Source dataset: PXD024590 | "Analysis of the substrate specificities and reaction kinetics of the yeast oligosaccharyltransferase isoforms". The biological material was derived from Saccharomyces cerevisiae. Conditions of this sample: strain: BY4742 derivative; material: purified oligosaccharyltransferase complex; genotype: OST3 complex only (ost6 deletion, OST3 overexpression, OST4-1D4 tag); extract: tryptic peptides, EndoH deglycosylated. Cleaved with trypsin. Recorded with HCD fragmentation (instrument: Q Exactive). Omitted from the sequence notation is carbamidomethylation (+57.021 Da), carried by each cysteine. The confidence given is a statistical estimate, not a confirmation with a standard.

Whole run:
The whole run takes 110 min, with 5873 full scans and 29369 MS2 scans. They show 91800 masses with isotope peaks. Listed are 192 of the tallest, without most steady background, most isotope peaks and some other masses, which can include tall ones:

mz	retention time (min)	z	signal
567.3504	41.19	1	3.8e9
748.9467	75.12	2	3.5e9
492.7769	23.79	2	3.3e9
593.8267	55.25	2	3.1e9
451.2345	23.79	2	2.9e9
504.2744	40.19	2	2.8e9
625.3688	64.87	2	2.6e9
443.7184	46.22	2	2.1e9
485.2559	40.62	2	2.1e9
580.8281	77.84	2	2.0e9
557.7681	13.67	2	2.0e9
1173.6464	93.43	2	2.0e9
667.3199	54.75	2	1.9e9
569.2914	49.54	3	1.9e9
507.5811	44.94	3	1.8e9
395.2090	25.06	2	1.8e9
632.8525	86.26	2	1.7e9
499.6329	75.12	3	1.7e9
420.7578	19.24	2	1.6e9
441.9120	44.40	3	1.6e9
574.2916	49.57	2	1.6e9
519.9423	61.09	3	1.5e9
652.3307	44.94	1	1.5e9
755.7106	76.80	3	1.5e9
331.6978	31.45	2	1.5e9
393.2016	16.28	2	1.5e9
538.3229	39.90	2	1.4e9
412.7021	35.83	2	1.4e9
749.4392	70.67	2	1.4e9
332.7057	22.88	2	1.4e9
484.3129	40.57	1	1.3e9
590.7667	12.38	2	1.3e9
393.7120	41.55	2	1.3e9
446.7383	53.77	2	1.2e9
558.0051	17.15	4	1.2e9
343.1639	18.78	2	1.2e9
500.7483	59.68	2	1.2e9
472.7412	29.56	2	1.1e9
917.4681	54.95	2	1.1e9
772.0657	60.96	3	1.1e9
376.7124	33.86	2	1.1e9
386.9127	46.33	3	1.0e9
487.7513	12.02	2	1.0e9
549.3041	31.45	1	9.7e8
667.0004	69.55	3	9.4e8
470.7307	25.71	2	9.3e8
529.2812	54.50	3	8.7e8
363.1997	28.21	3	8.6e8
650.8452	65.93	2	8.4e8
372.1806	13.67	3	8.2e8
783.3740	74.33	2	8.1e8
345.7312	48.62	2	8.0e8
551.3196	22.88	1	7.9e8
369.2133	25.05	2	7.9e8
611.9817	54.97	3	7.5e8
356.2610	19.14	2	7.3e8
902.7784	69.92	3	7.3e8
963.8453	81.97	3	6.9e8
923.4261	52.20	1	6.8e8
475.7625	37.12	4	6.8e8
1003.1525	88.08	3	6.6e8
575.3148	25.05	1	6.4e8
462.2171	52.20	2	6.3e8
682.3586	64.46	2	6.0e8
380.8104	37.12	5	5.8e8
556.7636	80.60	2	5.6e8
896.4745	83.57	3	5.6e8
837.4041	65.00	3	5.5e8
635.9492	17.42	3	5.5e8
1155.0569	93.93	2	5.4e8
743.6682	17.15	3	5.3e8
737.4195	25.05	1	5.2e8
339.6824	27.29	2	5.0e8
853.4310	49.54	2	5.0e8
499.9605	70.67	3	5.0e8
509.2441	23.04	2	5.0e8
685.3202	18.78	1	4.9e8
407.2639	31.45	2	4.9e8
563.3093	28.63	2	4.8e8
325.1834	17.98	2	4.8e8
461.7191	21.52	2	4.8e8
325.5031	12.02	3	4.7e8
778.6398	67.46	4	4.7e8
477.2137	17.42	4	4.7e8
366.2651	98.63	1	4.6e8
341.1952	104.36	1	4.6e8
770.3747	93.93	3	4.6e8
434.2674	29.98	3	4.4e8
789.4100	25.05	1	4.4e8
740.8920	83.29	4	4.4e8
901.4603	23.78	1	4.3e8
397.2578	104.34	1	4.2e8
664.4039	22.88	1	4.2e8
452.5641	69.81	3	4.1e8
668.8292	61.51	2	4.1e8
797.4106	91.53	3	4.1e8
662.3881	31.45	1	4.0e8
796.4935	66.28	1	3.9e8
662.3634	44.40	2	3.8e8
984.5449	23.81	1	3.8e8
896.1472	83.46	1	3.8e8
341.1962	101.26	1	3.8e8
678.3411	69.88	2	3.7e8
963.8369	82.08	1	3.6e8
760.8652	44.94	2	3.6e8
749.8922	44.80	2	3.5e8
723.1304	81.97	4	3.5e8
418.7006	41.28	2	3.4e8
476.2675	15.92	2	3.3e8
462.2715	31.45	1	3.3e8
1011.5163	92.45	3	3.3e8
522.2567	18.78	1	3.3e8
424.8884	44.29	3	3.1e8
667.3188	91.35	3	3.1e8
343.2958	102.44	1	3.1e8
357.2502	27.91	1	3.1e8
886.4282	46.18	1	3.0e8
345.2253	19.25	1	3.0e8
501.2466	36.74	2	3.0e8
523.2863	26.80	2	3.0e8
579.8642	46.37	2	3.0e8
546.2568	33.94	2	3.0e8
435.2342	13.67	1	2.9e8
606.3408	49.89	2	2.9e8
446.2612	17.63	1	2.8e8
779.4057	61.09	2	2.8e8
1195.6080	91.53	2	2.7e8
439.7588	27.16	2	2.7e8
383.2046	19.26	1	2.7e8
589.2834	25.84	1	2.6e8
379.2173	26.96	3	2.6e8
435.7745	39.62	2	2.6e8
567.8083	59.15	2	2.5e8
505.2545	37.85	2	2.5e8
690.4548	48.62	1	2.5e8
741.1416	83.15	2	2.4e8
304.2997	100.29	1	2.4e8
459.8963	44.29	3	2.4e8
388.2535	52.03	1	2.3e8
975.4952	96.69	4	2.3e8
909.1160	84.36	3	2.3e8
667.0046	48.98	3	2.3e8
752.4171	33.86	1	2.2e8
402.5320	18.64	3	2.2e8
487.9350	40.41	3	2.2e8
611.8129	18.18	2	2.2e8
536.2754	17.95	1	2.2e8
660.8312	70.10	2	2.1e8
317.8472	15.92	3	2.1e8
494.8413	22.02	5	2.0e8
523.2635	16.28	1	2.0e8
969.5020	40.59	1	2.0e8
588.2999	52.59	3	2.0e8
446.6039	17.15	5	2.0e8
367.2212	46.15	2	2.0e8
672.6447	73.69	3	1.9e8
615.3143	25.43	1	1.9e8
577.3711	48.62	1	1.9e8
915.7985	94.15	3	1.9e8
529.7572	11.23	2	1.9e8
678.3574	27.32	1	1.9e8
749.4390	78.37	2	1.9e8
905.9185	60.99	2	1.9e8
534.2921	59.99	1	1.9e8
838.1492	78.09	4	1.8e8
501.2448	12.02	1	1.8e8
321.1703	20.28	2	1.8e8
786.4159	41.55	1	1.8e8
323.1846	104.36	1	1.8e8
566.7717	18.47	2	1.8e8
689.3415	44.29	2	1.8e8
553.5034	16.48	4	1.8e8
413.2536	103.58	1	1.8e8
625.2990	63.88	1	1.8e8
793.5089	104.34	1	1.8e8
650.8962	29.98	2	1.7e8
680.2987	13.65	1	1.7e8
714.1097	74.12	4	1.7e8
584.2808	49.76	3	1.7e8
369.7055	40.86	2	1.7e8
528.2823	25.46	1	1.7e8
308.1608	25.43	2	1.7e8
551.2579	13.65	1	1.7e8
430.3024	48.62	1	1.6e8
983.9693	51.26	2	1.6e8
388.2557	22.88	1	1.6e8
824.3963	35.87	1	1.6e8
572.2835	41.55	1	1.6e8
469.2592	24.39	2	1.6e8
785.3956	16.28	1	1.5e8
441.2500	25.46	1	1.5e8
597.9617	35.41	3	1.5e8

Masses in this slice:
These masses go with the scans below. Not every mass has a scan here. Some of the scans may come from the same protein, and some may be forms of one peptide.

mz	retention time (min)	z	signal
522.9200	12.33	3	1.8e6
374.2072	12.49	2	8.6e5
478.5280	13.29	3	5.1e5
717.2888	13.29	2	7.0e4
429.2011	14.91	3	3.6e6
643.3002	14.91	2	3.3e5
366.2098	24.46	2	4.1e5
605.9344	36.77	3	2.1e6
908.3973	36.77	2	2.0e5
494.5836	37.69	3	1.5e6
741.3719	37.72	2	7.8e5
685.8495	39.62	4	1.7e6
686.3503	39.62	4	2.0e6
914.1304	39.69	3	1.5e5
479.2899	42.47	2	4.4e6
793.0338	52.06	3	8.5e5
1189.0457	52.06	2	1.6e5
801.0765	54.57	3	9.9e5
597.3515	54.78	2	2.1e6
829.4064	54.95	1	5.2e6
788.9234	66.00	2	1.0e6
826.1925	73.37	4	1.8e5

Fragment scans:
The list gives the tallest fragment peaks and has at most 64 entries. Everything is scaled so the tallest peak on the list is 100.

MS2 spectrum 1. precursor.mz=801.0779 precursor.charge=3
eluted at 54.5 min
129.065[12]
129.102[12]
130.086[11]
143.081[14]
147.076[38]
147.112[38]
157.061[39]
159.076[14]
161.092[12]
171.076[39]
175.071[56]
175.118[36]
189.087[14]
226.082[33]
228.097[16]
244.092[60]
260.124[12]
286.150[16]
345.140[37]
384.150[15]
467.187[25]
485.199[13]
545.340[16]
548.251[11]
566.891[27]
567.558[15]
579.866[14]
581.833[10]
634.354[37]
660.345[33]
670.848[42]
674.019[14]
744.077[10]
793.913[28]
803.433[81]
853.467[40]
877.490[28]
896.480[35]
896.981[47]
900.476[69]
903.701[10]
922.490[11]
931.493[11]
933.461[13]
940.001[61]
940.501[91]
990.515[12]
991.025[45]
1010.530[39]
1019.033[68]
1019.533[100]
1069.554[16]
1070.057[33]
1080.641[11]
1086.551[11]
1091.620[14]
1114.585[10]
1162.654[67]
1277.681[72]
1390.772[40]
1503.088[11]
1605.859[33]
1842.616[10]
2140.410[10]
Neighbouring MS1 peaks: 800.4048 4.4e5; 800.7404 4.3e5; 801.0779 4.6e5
Proposed peptide: SSSTGTSSVNTIDATLSRPNYIK via the M+2 peak
Match confidence: 0.99
Other contenders: nothing close
Protein: 1-phosphatidylinositol 3-phosphate 5-kinase FAB1 (FAB1, P34756)
Explained peaks:
- y19^2+i, 1019.533
- y17^2+i, 940.501
- y14^2, 803.433
- y11, 1277.681
- y19^2, 1019.033
- y10, 1162.654
- y17^2, 940.001
- b3-H2O, 244.092
- b2, 175.071
- y16^2+i, 896.981
- y18^2+i, 991.025
- y12, 1390.772
- b2-H2O, 157.061
- int ST-H2O, 171.076
- a2, 147.076
- y1, 147.112
- b4-H2O, 345.140
- y5, 634.354
- y16^2, 896.480
- y20^2+i, 1070.057
- y14, 1605.859
- y7, 877.490
- y20^2, 1069.554
- int TG, 159.076
- y9, 1091.620
- int ST, 189.087
- y1-H2O, 129.102
- int ST-CO, 161.092
- y18^2, 990.515
- int TGT, 260.124
- y17-NH3^2, 931.493
- y1-NH3, 130.086
- y10^2, 581.833

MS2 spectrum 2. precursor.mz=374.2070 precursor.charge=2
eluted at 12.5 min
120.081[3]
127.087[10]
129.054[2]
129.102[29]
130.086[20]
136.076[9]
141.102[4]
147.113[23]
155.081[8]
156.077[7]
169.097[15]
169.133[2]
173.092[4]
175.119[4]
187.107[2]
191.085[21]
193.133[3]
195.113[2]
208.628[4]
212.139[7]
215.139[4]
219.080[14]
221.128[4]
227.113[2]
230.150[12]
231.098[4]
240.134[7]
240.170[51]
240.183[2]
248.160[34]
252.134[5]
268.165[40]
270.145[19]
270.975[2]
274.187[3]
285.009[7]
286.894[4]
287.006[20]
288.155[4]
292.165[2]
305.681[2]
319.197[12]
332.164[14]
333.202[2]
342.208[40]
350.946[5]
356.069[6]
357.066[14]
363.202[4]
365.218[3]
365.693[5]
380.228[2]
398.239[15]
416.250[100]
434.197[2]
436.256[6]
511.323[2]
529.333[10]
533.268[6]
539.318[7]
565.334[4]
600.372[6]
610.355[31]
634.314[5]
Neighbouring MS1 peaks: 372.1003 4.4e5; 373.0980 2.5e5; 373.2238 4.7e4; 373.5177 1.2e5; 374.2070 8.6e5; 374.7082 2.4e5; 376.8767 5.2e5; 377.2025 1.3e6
Proposed peptide: M[Oxidation]AIPATK
Match confidence: 0.99
Other contenders: nothing close
Protein: 1-phosphatidylinositol 3-phosphate 5-kinase FAB1 (FAB1, P34756)
Explained peaks:
- y4, 416.250
- b3-CH4SO, 268.165
- parent-CH4SO^2, 342.208
- y2, 248.160
- y1-H2O, 129.102
- y1, 147.113
- a2, 191.085
- y1-NH3, 130.086
- int PAT, 270.145
- int PA, 169.097
- y4-H2O, 398.239
- b3, 332.164
- b2, 219.080
- y2-H2O, 230.150
- y3, 319.197
- y5, 529.333
- b2-CH4SO, 155.081
- y6, 600.372
- b5-CH4SO, 436.256
- parent-NH3^2, 365.693
- int PAT-H2O, 252.134
- y4^2, 208.628
- int PA-CO, 141.102
- int AT, 173.092
- b4-CH4SO, 365.218
- y5-H2O, 511.323

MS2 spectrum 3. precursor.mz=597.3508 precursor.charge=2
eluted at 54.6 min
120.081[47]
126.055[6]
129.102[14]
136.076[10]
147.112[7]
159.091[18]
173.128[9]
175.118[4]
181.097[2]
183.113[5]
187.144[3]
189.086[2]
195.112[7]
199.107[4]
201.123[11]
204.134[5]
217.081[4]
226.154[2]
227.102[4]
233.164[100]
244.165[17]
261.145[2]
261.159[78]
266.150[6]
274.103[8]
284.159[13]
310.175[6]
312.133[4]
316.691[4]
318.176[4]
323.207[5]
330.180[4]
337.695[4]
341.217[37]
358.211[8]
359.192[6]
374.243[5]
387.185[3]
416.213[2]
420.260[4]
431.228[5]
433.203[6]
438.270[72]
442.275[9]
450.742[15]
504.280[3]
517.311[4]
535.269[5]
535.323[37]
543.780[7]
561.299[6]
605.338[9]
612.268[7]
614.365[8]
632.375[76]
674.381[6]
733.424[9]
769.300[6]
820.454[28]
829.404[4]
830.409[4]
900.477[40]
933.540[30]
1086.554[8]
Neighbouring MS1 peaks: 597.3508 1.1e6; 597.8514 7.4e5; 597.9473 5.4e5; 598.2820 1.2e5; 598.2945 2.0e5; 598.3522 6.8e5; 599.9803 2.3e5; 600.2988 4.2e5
Proposed peptide: LFISTPPPPPK
Match confidence: 0.99
Other contenders: nothing close
Protein: 1-phosphatidylinositol 3-phosphate 5-kinase FAB1 (FAB1, P34756)
Explained peaks:
- a2, 233.164
- b2, 261.159
- y6, 632.375
- y4, 438.270
- immonium F, 120.081
- y5, 535.323
- y3, 341.217
- y9, 933.540
- y8, 820.454
- y2, 244.165
- y1-H2O, 129.102
- int IS, 201.123
- int IS-CO, 173.128
- y7, 733.424
- y7-H2O^2, 358.211
- int PP, 195.112
- y1, 147.112
- b3, 374.243
- int IS-H2O, 183.113
- y3-H2O, 323.207
- y4-H2O, 420.260
- y6^2, 316.691
- int TP, 199.107
- int TP-H2O, 181.097
- y2-H2O, 226.154
- int ST, 189.086

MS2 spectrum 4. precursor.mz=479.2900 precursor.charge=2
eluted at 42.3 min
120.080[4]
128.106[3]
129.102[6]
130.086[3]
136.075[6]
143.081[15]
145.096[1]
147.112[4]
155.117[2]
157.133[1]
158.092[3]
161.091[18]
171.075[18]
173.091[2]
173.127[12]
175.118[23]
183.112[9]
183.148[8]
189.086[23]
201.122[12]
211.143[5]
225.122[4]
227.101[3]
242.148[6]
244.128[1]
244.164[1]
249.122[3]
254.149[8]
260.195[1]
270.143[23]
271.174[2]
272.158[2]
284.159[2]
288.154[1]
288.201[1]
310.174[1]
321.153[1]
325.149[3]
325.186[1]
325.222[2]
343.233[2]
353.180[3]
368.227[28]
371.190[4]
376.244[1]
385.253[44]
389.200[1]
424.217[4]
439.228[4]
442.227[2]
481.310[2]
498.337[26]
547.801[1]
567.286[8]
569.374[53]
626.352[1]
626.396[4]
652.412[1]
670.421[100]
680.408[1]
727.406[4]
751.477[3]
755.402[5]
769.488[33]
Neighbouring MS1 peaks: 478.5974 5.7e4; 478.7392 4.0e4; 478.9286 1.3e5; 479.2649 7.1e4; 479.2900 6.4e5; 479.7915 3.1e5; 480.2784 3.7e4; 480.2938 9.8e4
Proposed peptide: STVTAIPIR
Match confidence: 0.99
Other contenders: nothing close
Protein: 1-phosphatidylinositol 3-phosphate 5-kinase FAB1 (FAB1, P34756)
Explained peaks:
- y6, 670.421
- y5, 569.374
- y3, 385.253
- y7, 769.488
- y3-NH3, 368.227
- y4, 498.337
- b2, 189.086
- y1, 175.118
- b3-H2O, 270.143
- b2-H2O, 171.075
- a2, 161.091
- int TV, 201.122
- int TV-CO, 173.127
- int TV-H2O, 183.112
- int IP-CO, 183.148
- int VTA-H2O, 254.149
- int IP, 211.143
- b4-H2O, 371.190
- y1-NH3, 158.092
- y7-H2O, 751.477
- y2-NH3, 271.174
- b5-H2O, 442.227
- int VTA, 272.158
- y4-NH3, 481.310
- int TA, 173.091
- b3, 288.154
- y2, 288.201
- y6-H2O, 652.412
- y7-H2O^2, 376.244
- int TA-CO, 145.096
- b4, 389.200

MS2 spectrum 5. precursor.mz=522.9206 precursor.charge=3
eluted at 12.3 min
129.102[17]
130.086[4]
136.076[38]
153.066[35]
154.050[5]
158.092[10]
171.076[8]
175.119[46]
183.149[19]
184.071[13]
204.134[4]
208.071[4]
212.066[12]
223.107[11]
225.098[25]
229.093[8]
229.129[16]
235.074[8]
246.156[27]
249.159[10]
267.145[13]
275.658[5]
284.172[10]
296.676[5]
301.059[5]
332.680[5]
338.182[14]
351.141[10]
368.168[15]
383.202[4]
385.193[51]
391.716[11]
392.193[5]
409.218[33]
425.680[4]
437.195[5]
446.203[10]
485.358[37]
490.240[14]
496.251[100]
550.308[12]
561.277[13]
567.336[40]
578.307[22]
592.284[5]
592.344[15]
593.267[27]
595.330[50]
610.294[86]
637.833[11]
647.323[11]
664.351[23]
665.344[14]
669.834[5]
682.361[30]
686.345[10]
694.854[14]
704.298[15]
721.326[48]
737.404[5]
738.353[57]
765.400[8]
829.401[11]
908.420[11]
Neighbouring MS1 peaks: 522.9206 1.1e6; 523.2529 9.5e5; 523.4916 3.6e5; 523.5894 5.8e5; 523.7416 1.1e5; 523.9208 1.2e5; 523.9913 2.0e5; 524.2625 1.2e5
Proposed peptide: NNRPISM[Oxidation]QNSYAR
Match confidence: 0.99
Other contenders: nothing close
Protein: 1-phosphatidylinositol 3-phosphate 5-kinase FAB1 (FAB1, P34756)
Explained peaks:
- y4, 496.251
- y5, 610.294
- y6, 738.353
- b3, 385.193
- b5, 595.330
- y6-NH3, 721.326
- y1, 175.119
- a5, 567.336
- immonium Y, 136.076
- y3, 409.218
- b6, 682.361
- y2, 246.156
- y5-NH3, 593.267
- b6-H2O, 664.351
- b5-NH3, 578.307
- y2-NH3, 229.129
- b3-NH3, 368.168
- b2-NH3, 212.066
- b7, 829.401
- y11-CH4SO^2, 637.833
- y8-CH4SO, 908.420
- y1-NH3, 158.092
- b7-CH4SO, 765.400
- b2, 229.093
- int SM[Oxidation], 235.074
- y5-H2O, 592.284
- y11^2, 669.834
- y3-NH3, 392.193
- b6-H2O^2, 332.680

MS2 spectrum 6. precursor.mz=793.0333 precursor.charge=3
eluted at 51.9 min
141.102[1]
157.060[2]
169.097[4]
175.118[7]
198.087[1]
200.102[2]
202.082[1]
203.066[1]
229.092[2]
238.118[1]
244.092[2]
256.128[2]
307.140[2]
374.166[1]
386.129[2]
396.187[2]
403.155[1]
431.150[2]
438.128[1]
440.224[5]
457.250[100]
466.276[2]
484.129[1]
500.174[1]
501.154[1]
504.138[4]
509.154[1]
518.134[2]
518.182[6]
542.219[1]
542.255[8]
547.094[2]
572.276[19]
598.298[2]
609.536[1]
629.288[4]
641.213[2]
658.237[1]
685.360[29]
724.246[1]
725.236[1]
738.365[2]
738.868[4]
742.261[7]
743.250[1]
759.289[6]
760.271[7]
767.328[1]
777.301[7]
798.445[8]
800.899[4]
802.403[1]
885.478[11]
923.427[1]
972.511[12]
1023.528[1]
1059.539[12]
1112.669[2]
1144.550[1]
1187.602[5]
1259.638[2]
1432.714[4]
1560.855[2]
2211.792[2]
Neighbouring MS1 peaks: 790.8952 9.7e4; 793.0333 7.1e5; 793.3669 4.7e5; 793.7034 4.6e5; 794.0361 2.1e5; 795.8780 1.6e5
Proposed peptide: DSNNSSATPASSAQSSSILDPANR
Match confidence: 0.99
Other contenders: nothing close
Protein: 1-phosphatidylinositol 3-phosphate 5-kinase FAB1 (FAB1, P34756)
Explained peaks:
- y4, 457.250
- y6, 685.360
- y5, 572.276
- y10, 1059.539
- y9, 972.511
- y8, 885.478
- y7, 798.445
- int PASSAQ, 542.255
- b8-NH3, 760.271
- y1, 175.118
- b8, 777.301
- b8-H2O, 759.289
- b5, 518.182
- y4-NH3, 440.224
- y11, 1187.602
- int PA, 169.097
- y16^2, 800.899
- int PAS, 256.128
- int NN, 229.092
- b4, 431.150
- int AQ, 200.102
- int PAS-H2O, 238.118
- a4, 403.155
- b7-H2O, 658.237
- int SSAQ, 374.166
- b5-NH3, 501.154
- int PA-CO, 141.102
- int SN, 202.082
- b5-H2O, 500.174
- b2, 203.066

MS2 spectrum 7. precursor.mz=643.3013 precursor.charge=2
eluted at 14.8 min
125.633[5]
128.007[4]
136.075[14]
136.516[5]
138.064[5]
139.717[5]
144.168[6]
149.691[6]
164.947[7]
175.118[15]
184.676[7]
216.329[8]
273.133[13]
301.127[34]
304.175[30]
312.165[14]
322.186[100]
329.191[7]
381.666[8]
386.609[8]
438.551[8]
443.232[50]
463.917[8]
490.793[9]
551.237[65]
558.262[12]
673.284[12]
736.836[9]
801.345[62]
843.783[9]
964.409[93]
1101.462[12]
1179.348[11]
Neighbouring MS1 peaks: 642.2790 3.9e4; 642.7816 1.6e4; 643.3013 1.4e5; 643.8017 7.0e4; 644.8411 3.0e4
Proposed peptide: ALHYQDDNPGR
Match confidence: 0.99
Other contenders: nothing close
Protein: 1-phosphatidylinositol 3-phosphate 5-kinase FAB1 (FAB1, P34756)
Explained peaks:
- b3, 322.186
- y8, 964.409
- y9^2, 551.237
- y7, 801.345
- y4, 443.232
- int HY, 301.127
- b3-H2O, 304.175
- y1, 175.118
- y3-NH3, 312.165
- immonium Y, 136.075
- int HY-CO, 273.133
- y5, 558.262
- y6, 673.284
- y9, 1101.462
- y3, 329.191

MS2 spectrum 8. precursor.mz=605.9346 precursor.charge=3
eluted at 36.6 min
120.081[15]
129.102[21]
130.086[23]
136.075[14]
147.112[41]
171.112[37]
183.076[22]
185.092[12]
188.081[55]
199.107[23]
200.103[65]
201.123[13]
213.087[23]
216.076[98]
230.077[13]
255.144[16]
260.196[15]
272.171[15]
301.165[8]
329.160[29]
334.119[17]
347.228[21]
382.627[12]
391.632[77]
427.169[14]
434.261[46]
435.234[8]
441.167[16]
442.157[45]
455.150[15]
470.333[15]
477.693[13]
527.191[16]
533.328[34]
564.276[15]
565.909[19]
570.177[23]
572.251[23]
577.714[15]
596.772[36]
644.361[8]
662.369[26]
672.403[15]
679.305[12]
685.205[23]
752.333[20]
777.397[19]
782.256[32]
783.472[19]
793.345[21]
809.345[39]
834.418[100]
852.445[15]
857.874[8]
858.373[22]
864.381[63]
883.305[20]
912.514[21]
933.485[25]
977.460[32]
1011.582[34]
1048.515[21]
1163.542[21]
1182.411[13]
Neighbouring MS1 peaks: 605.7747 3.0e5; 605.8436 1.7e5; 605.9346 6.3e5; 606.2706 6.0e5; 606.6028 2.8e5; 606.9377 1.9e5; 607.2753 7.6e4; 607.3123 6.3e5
Proposed peptide: TPDSDHDDVGDEVSSIK
Match confidence: 0.99
Other contenders: nothing close
Protein: 1-phosphatidylinositol 3-phosphate 5-kinase FAB1 (FAB1, P34756)
Explained peaks:
- y8, 834.418
- y4, 434.261
- b8^2, 442.157
- y1, 147.112
- y15^2, 809.345
- a2, 171.112
- y5, 533.328
- y6, 662.369
- y9, 933.485
- b2, 199.107
- y1-NH3, 130.086
- y16^3, 572.251
- y1-H2O, 129.102
- y10, 1048.515
- y3, 347.228
- y11, 1163.542
- b8, 883.305
- y7, 777.397
- int DSDH, 455.150
- b11^2, 577.714
- y2, 260.196
- y16^2, 857.874
- y6-H2O, 644.361

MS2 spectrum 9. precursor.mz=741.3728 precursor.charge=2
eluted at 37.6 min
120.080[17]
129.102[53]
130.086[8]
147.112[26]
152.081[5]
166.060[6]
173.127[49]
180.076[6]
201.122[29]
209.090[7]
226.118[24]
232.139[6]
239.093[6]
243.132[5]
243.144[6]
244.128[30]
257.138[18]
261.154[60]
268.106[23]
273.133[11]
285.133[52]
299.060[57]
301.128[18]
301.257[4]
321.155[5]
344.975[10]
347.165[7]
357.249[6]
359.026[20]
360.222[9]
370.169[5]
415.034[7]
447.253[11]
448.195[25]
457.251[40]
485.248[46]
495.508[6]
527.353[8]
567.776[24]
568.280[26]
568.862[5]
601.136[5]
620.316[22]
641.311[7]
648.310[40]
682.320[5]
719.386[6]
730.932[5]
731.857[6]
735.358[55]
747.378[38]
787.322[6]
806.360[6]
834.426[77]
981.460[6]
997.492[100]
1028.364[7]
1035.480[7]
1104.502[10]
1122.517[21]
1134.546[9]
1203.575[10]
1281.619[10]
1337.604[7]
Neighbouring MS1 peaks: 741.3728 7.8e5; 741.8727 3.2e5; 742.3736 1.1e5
Proposed peptide: SIFHYVSSNSVNK
Match confidence: 0.99
Other contenders: nothing close
Protein: 1-phosphatidylinositol 3-phosphate 5-kinase FAB1 (FAB1, P34756)
Explained peaks:
- y9, 997.492
- y2, 261.154
- y7, 735.358
- y1-H2O, 129.102
- int FH, 285.133
- a2, 173.127
- b4, 485.248
- a4, 457.251
- b5, 648.310
- b6, 747.378
- y2-NH3, 244.128
- b2, 201.122
- y1, 147.112
- y10^2+i, 568.280
- int FHY, 448.195
- y10^2, 567.776
- a5, 620.316
- b10, 1122.517
- int FH-CO, 257.138
- int HY, 301.128
- immonium F, 120.080
- int HY-CO, 273.133
- y4, 447.253
- b10-H2O, 1104.502
- y11, 1281.619
- b11-H2O, 1203.575
- y10, 1134.546
- y3, 360.222
- y1-NH3, 130.086
- y11^2, 641.311
- b9, 1035.480
- a6, 719.386
- y2-H2O, 243.144

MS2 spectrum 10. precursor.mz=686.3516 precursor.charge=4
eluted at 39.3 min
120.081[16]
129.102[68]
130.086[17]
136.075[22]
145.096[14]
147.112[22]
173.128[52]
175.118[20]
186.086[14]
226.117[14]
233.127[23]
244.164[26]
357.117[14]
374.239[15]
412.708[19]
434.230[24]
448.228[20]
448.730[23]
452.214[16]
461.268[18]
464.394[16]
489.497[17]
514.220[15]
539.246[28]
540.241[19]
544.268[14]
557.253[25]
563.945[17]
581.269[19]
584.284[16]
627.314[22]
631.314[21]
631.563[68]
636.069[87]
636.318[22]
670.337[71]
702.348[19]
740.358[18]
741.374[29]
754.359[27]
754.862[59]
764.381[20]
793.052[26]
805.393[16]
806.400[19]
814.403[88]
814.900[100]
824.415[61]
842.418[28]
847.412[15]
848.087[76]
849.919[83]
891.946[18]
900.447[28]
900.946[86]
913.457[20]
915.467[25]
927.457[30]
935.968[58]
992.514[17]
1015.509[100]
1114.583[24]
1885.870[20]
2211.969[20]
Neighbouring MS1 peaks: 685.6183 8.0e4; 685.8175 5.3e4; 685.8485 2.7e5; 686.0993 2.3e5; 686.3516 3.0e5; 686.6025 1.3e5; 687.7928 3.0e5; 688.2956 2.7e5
Proposed peptide: ISPPTSSSIATATSTSHVTGTASHSNIK via the M+2 peak
Match confidence: 0.90
Other contenders: nothing close
Protein: 1-phosphatidylinositol 3-phosphate 5-kinase FAB1 (FAB1, P34756)
Explained peaks:
- y10, 1015.509
- y16^2+i, 814.900
- y16^2, 814.403
- y18^2+i, 900.946
- y17^2, 849.919
- b7, 670.337
- y1-H2O, 129.102
- y15-H2O^2, 754.862
- y19^2, 935.968
- a2, 173.128
- y19-NH3^2, 927.457
- y18^2, 900.447
- int PPTSSS, 557.253
- y11, 1114.583
- y9-H2O^2, 448.730
- y1, 147.112
- y4, 461.268
- y18-NH3^2, 891.946
- y20^2, 992.514
- y1-NH3, 130.086
- y16-H2O^2, 805.393
- y26^3, 847.412
- y3, 374.239

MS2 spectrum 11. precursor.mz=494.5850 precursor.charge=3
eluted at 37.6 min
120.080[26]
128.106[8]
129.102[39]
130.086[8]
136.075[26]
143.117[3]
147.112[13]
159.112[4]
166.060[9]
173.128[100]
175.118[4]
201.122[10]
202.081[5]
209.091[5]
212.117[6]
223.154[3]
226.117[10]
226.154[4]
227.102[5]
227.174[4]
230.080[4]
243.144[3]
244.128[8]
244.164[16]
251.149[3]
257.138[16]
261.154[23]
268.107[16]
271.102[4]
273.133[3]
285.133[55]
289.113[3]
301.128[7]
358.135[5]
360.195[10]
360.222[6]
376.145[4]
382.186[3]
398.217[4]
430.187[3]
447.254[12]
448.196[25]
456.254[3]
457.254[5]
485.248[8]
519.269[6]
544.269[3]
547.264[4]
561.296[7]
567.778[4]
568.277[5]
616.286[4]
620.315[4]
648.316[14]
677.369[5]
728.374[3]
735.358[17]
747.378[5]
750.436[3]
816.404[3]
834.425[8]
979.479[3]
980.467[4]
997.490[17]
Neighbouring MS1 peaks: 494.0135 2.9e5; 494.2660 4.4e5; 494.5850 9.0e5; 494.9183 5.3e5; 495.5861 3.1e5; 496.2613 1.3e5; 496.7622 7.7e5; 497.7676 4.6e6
The same neutral mass as scan 9, at another charge and at about the same time. The peaks in common include scan 9's b6, y1, y2, y3, y4, y7, y9 and y10^2.
Proposed peptide: SIFHYVSSNSVNK
Match confidence: 0.99
Other contenders: nothing close
Protein: 1-phosphatidylinositol 3-phosphate 5-kinase FAB1 (FAB1, P34756)
Explained peaks:
- a2, 173.128
- int FH, 285.133
- y1-H2O, 129.102
- immonium F, 120.080
- immonium Y, 136.075
- int FHY, 448.196
- y2, 261.154
- y9, 997.490
- y7, 735.358
- int FH-CO, 257.138
- b5, 648.316
- y1, 147.112
- y4, 447.254
- b2, 201.122
- y1-NH3, 130.086
- b4, 485.248
- y2-NH3, 244.128
- int HY, 301.128
- y5, 561.296
- y3, 360.222
- a4, 457.254
- y10^2+i, 568.277
- b6, 747.378
- int SN, 202.081
- a5, 620.315
- int FHYV, 547.264
- int SSNS, 376.145
- y10^2, 567.778
- int SSN-H2O, 271.102
- y9-NH3, 980.467
- int IFH, 398.217
- int HY-CO, 273.133
- y2-H2O, 243.144
- int SSN, 289.113
- b7-H2O, 816.404
- y5-NH3, 544.269
- y9-H2O, 979.479

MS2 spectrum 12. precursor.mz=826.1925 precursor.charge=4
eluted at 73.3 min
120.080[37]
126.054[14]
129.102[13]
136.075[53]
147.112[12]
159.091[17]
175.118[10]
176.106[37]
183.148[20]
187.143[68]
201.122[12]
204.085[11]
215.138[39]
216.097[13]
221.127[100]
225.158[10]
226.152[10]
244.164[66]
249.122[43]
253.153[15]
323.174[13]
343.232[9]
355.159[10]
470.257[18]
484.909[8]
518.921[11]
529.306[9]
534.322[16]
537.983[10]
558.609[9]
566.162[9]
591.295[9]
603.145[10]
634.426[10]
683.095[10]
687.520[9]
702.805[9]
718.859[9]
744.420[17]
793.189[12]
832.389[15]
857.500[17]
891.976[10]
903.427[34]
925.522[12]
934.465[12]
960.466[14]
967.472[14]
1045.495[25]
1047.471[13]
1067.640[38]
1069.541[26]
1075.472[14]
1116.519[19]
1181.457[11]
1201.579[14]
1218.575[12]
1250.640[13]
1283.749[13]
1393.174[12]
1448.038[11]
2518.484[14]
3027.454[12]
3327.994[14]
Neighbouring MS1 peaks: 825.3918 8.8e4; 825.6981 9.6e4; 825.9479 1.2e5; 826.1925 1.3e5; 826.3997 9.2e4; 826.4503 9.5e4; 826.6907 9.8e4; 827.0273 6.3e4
Proposed peptide: KPSLHIM[Oxidation]STSTTSTTTDLVTNPILSNISVPK via the M+2 peak
Match confidence: 0.85
Other contenders: nothing close
Protein: 1-phosphatidylinositol 3-phosphate 5-kinase FAB1 (FAB1, P34756)
Explained peaks:
- y2, 244.164
- y10, 1067.640
- b17^2, 903.427
- y8, 857.500
- y7, 744.420
- y10^2, 534.322
- y1-H2O, 129.102
- y1, 147.112
- b2, 226.152
- y3, 343.232
- b11-H2O^2, 591.295

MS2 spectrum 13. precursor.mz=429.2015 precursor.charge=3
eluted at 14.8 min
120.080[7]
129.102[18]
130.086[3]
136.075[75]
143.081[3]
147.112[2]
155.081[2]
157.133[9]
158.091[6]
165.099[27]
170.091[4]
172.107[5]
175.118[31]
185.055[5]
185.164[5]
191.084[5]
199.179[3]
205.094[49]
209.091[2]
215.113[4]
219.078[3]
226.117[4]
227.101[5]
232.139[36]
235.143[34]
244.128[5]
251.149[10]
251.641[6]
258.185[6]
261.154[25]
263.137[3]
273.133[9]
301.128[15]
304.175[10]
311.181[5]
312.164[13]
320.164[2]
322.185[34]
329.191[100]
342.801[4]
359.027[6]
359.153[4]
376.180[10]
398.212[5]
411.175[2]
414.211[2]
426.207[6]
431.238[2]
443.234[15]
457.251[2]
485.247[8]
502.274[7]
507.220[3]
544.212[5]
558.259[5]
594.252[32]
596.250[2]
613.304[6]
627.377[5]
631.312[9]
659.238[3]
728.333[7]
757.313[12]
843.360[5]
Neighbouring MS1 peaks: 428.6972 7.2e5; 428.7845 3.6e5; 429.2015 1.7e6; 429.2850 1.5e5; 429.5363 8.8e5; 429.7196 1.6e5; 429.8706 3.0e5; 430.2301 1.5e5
The same neutral mass as scan 7, at another charge and at about the same time. The peaks in common include scan 7's b3, y1, y3, y4 and y5.
Proposed peptide: ALHYQDDNPGR
Match confidence: 0.99
Other contenders: nothing close
Protein: 1-phosphatidylinositol 3-phosphate 5-kinase FAB1 (FAB1, P34756)
Explained peaks:
- y3, 329.191
- immonium Y, 136.075
- y2, 232.139
- b3, 322.185
- y1, 175.118
- y3^2, 165.099
- y4, 443.234
- int HY, 301.128
- y3-NH3, 312.164
- b3-H2O, 304.175
- int LH, 251.149
- a2, 157.133
- int HY-CO, 273.133
- b4, 485.247
- b6, 728.333
- b5, 613.304
- y1-NH3, 158.091
- y4-NH3, 426.207
- b7, 843.360
- y5, 558.259
- int HYQD, 544.212
- y3-H2O, 311.181
- y2-NH3, 215.113
- a4, 457.251
- int LHY, 414.211
- int PG, 155.081

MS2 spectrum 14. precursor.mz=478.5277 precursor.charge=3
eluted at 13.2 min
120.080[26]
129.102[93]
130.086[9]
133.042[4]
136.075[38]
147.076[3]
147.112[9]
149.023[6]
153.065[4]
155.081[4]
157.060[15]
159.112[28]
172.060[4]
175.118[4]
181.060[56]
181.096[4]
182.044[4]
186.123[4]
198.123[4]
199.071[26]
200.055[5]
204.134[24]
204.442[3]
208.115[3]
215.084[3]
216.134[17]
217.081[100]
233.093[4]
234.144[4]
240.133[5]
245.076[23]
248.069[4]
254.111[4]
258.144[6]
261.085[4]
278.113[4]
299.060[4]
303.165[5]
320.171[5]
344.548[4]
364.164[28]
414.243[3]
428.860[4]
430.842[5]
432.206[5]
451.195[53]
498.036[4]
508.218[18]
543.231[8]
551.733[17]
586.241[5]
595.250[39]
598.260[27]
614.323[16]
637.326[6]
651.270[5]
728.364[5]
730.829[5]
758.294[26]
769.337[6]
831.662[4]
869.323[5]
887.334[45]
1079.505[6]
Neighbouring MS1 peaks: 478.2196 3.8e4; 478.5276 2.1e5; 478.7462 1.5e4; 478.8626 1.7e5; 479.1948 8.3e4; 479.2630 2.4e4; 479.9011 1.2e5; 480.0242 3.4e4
Proposed peptide: DESSKECFSCGK
Match confidence: 0.99
Other contenders: nothing close
Protein: 1-phosphatidylinositol 3-phosphate 5-kinase FAB1 (FAB1, P34756)
Explained peaks:
- a2, 217.081
- y1-H2O, 129.102
- y4, 451.195
- y7, 887.334
- y10^2, 595.250
- y3, 364.164
- y5, 598.260
- immonium F, 120.080
- y6, 758.294
- y2, 204.134
- b2, 245.076
- y8^2, 508.218
- y9^2, 551.733
- int SK, 216.134
- y1-NH3, 130.086
- y1, 147.112
- int KE, 258.144
- int ESSK, 432.206
- int KE-H2O, 240.133
- y7-H2O, 869.323
- y10-H2O^2, 586.241
- int SSK, 303.165
- y2-H2O, 186.123
- int SK-H2O, 198.123
- int SC, 248.069
- immonium C(cam), 133.042

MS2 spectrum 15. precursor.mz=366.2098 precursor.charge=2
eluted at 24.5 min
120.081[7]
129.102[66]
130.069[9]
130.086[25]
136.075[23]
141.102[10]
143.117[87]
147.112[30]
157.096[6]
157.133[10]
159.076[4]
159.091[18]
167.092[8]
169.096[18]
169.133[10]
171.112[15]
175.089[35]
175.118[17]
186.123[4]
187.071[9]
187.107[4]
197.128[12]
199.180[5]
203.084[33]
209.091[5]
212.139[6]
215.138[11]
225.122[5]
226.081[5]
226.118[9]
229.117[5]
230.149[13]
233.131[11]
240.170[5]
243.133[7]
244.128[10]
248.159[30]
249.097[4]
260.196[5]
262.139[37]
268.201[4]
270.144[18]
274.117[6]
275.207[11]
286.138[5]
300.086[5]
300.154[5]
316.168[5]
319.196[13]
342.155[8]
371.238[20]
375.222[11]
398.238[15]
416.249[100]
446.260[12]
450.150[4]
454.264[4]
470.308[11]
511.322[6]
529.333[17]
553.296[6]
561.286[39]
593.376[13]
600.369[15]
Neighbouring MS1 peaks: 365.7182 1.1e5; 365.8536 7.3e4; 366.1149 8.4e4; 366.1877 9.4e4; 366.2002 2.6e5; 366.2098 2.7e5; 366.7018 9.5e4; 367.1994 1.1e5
Compared with scan 2, the neutral mass is about 15.99 Da lighter. The peaks in common include scan 2's y1, y2, y3, y4, y5 and y6. Moved by the same mass: that scan's b2 to 203.084, b3 to 316.168.
Proposed peptide: MAIPATK
Match confidence: 0.99
Other contenders: nothing close
Protein: 1-phosphatidylinositol 3-phosphate 5-kinase FAB1 (FAB1, P34756)
Explained peaks:
- y4, 416.249
- y1-H2O, 129.102
- a2, 175.089
- b2, 203.084
- y1, 147.112
- y2, 248.159
- y1-NH3, 130.086
- int PAT, 270.144
- y5, 529.333
- y4-H2O, 398.238
- y6, 600.369
- y2-H2O, 230.149
- y3, 319.196
- y5-H2O, 511.322
- b3, 316.168

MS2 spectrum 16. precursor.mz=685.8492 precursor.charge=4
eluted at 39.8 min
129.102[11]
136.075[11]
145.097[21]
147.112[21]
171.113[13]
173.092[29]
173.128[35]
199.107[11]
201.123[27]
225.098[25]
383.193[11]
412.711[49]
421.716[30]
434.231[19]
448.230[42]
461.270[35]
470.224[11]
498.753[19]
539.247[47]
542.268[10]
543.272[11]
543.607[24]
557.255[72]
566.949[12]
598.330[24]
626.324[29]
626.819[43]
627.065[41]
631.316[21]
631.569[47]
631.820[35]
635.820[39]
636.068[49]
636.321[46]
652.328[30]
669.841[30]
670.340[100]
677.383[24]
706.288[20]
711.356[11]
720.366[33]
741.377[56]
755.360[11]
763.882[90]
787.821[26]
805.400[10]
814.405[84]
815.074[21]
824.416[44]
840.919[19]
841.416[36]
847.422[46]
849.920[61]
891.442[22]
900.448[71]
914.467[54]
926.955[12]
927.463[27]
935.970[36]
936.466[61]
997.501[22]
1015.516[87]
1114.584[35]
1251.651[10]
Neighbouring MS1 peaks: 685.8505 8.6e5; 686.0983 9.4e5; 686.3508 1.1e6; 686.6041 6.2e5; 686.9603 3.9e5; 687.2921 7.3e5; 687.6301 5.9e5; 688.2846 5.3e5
Proposed peptide: ISPPTSSSIATATSTSHVTGTASHSNIK
Match confidence: 0.99
Other contenders: nothing close
Protein: 1-phosphatidylinositol 3-phosphate 5-kinase FAB1 (FAB1, P34756)
Explained peaks:
- b7, 670.340
- y15^2, 763.882
- y10, 1015.516
- y16^2, 814.405
- int PPTSSS, 557.255
- y18^2, 900.448
- y17^2, 849.920
- y19^2+i, 936.466
- y9, 914.467
- y26^4+i, 636.068
- y26^4+2i, 636.321
- y26^3, 847.422
- y26^4, 635.820
- y19^2, 935.970
- y17-NH3^2, 841.416
- y4, 461.270
- y11, 1114.584
- a2, 173.128
- y14^2, 720.366
- y13^2, 669.841
- b7-H2O, 652.328
- y12^2, 626.324
- int AT, 173.092
- b2, 201.123
- int SH, 225.098
- y5, 598.330
- y10-H2O, 997.501
- y18-H2O^2, 891.442
- y1, 147.112
- y25^3, 815.074
- int AT-CO, 145.097
- y17-H2O^2, 840.919
- int PT-CO, 171.113
- y17^3, 566.949
- y19-H2O^2, 926.955
- int PPTSS, 470.224
- y16^3, 543.272
- y14-H2O^2, 711.356
- int SPPT, 383.193
- y1-H2O, 129.102
- y15-NH3^2, 755.360
- int PT, 199.107
- y12, 1251.651
- y16-H2O^2, 805.400

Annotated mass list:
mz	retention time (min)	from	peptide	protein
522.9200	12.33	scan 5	NNRPISM[Oxidation]QNSYAR	FAB1
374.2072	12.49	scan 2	M[Oxidation]AIPATK	FAB1
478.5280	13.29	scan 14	DESSKECFSCGK	FAB1
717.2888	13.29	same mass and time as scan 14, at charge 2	DESSKECFSCGK	FAB1
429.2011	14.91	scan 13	ALHYQDDNPGR	FAB1
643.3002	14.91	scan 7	ALHYQDDNPGR	FAB1
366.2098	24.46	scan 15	MAIPATK	FAB1
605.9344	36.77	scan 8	TPDSDHDDVGDEVSSIK	FAB1
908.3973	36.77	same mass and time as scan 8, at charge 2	TPDSDHDDVGDEVSSIK	FAB1
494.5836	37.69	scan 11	SIFHYVSSNSVNK	FAB1
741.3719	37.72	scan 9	SIFHYVSSNSVNK	FAB1
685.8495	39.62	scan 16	ISPPTSSSIATATSTSHVTGTASHSNIK	FAB1
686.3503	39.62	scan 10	ISPPTSSSIATATSTSHVTGTASHSNIK via the M+2 peak	FAB1
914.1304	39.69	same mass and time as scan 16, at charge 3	ISPPTSSSIATATSTSHVTGTASHSNIK	FAB1
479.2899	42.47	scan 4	STVTAIPIR	FAB1
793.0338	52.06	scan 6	DSNNSSATPASSAQSSSILDPANR	FAB1
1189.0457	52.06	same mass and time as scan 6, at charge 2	DSNNSSATPASSAQSSSILDPANR	FAB1
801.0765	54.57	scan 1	SSSTGTSSVNTIDATLSRPNYIK via the M+2 peak	FAB1
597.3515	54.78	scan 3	LFISTPPPPPK	FAB1
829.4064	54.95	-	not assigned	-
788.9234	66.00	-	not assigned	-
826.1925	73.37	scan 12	KPSLHIM[Oxidation]STSTTSTTTDLVTNPILSNISVPK via the M+2 peak	FAB1

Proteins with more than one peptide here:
- Scans 1, 2, 3, 4, 5, 6, 7, 8, 9, 10, 11, 12, 13, 14, 15 and 16: 12 peptides of 1-phosphatidylinositol 3-phosphate 5-kinase FAB1 (FAB1, P34756). These scans cover residues 20-101, 161-199, 240-251, 388-405, 421-431 and 506-542 of its 2278 residues.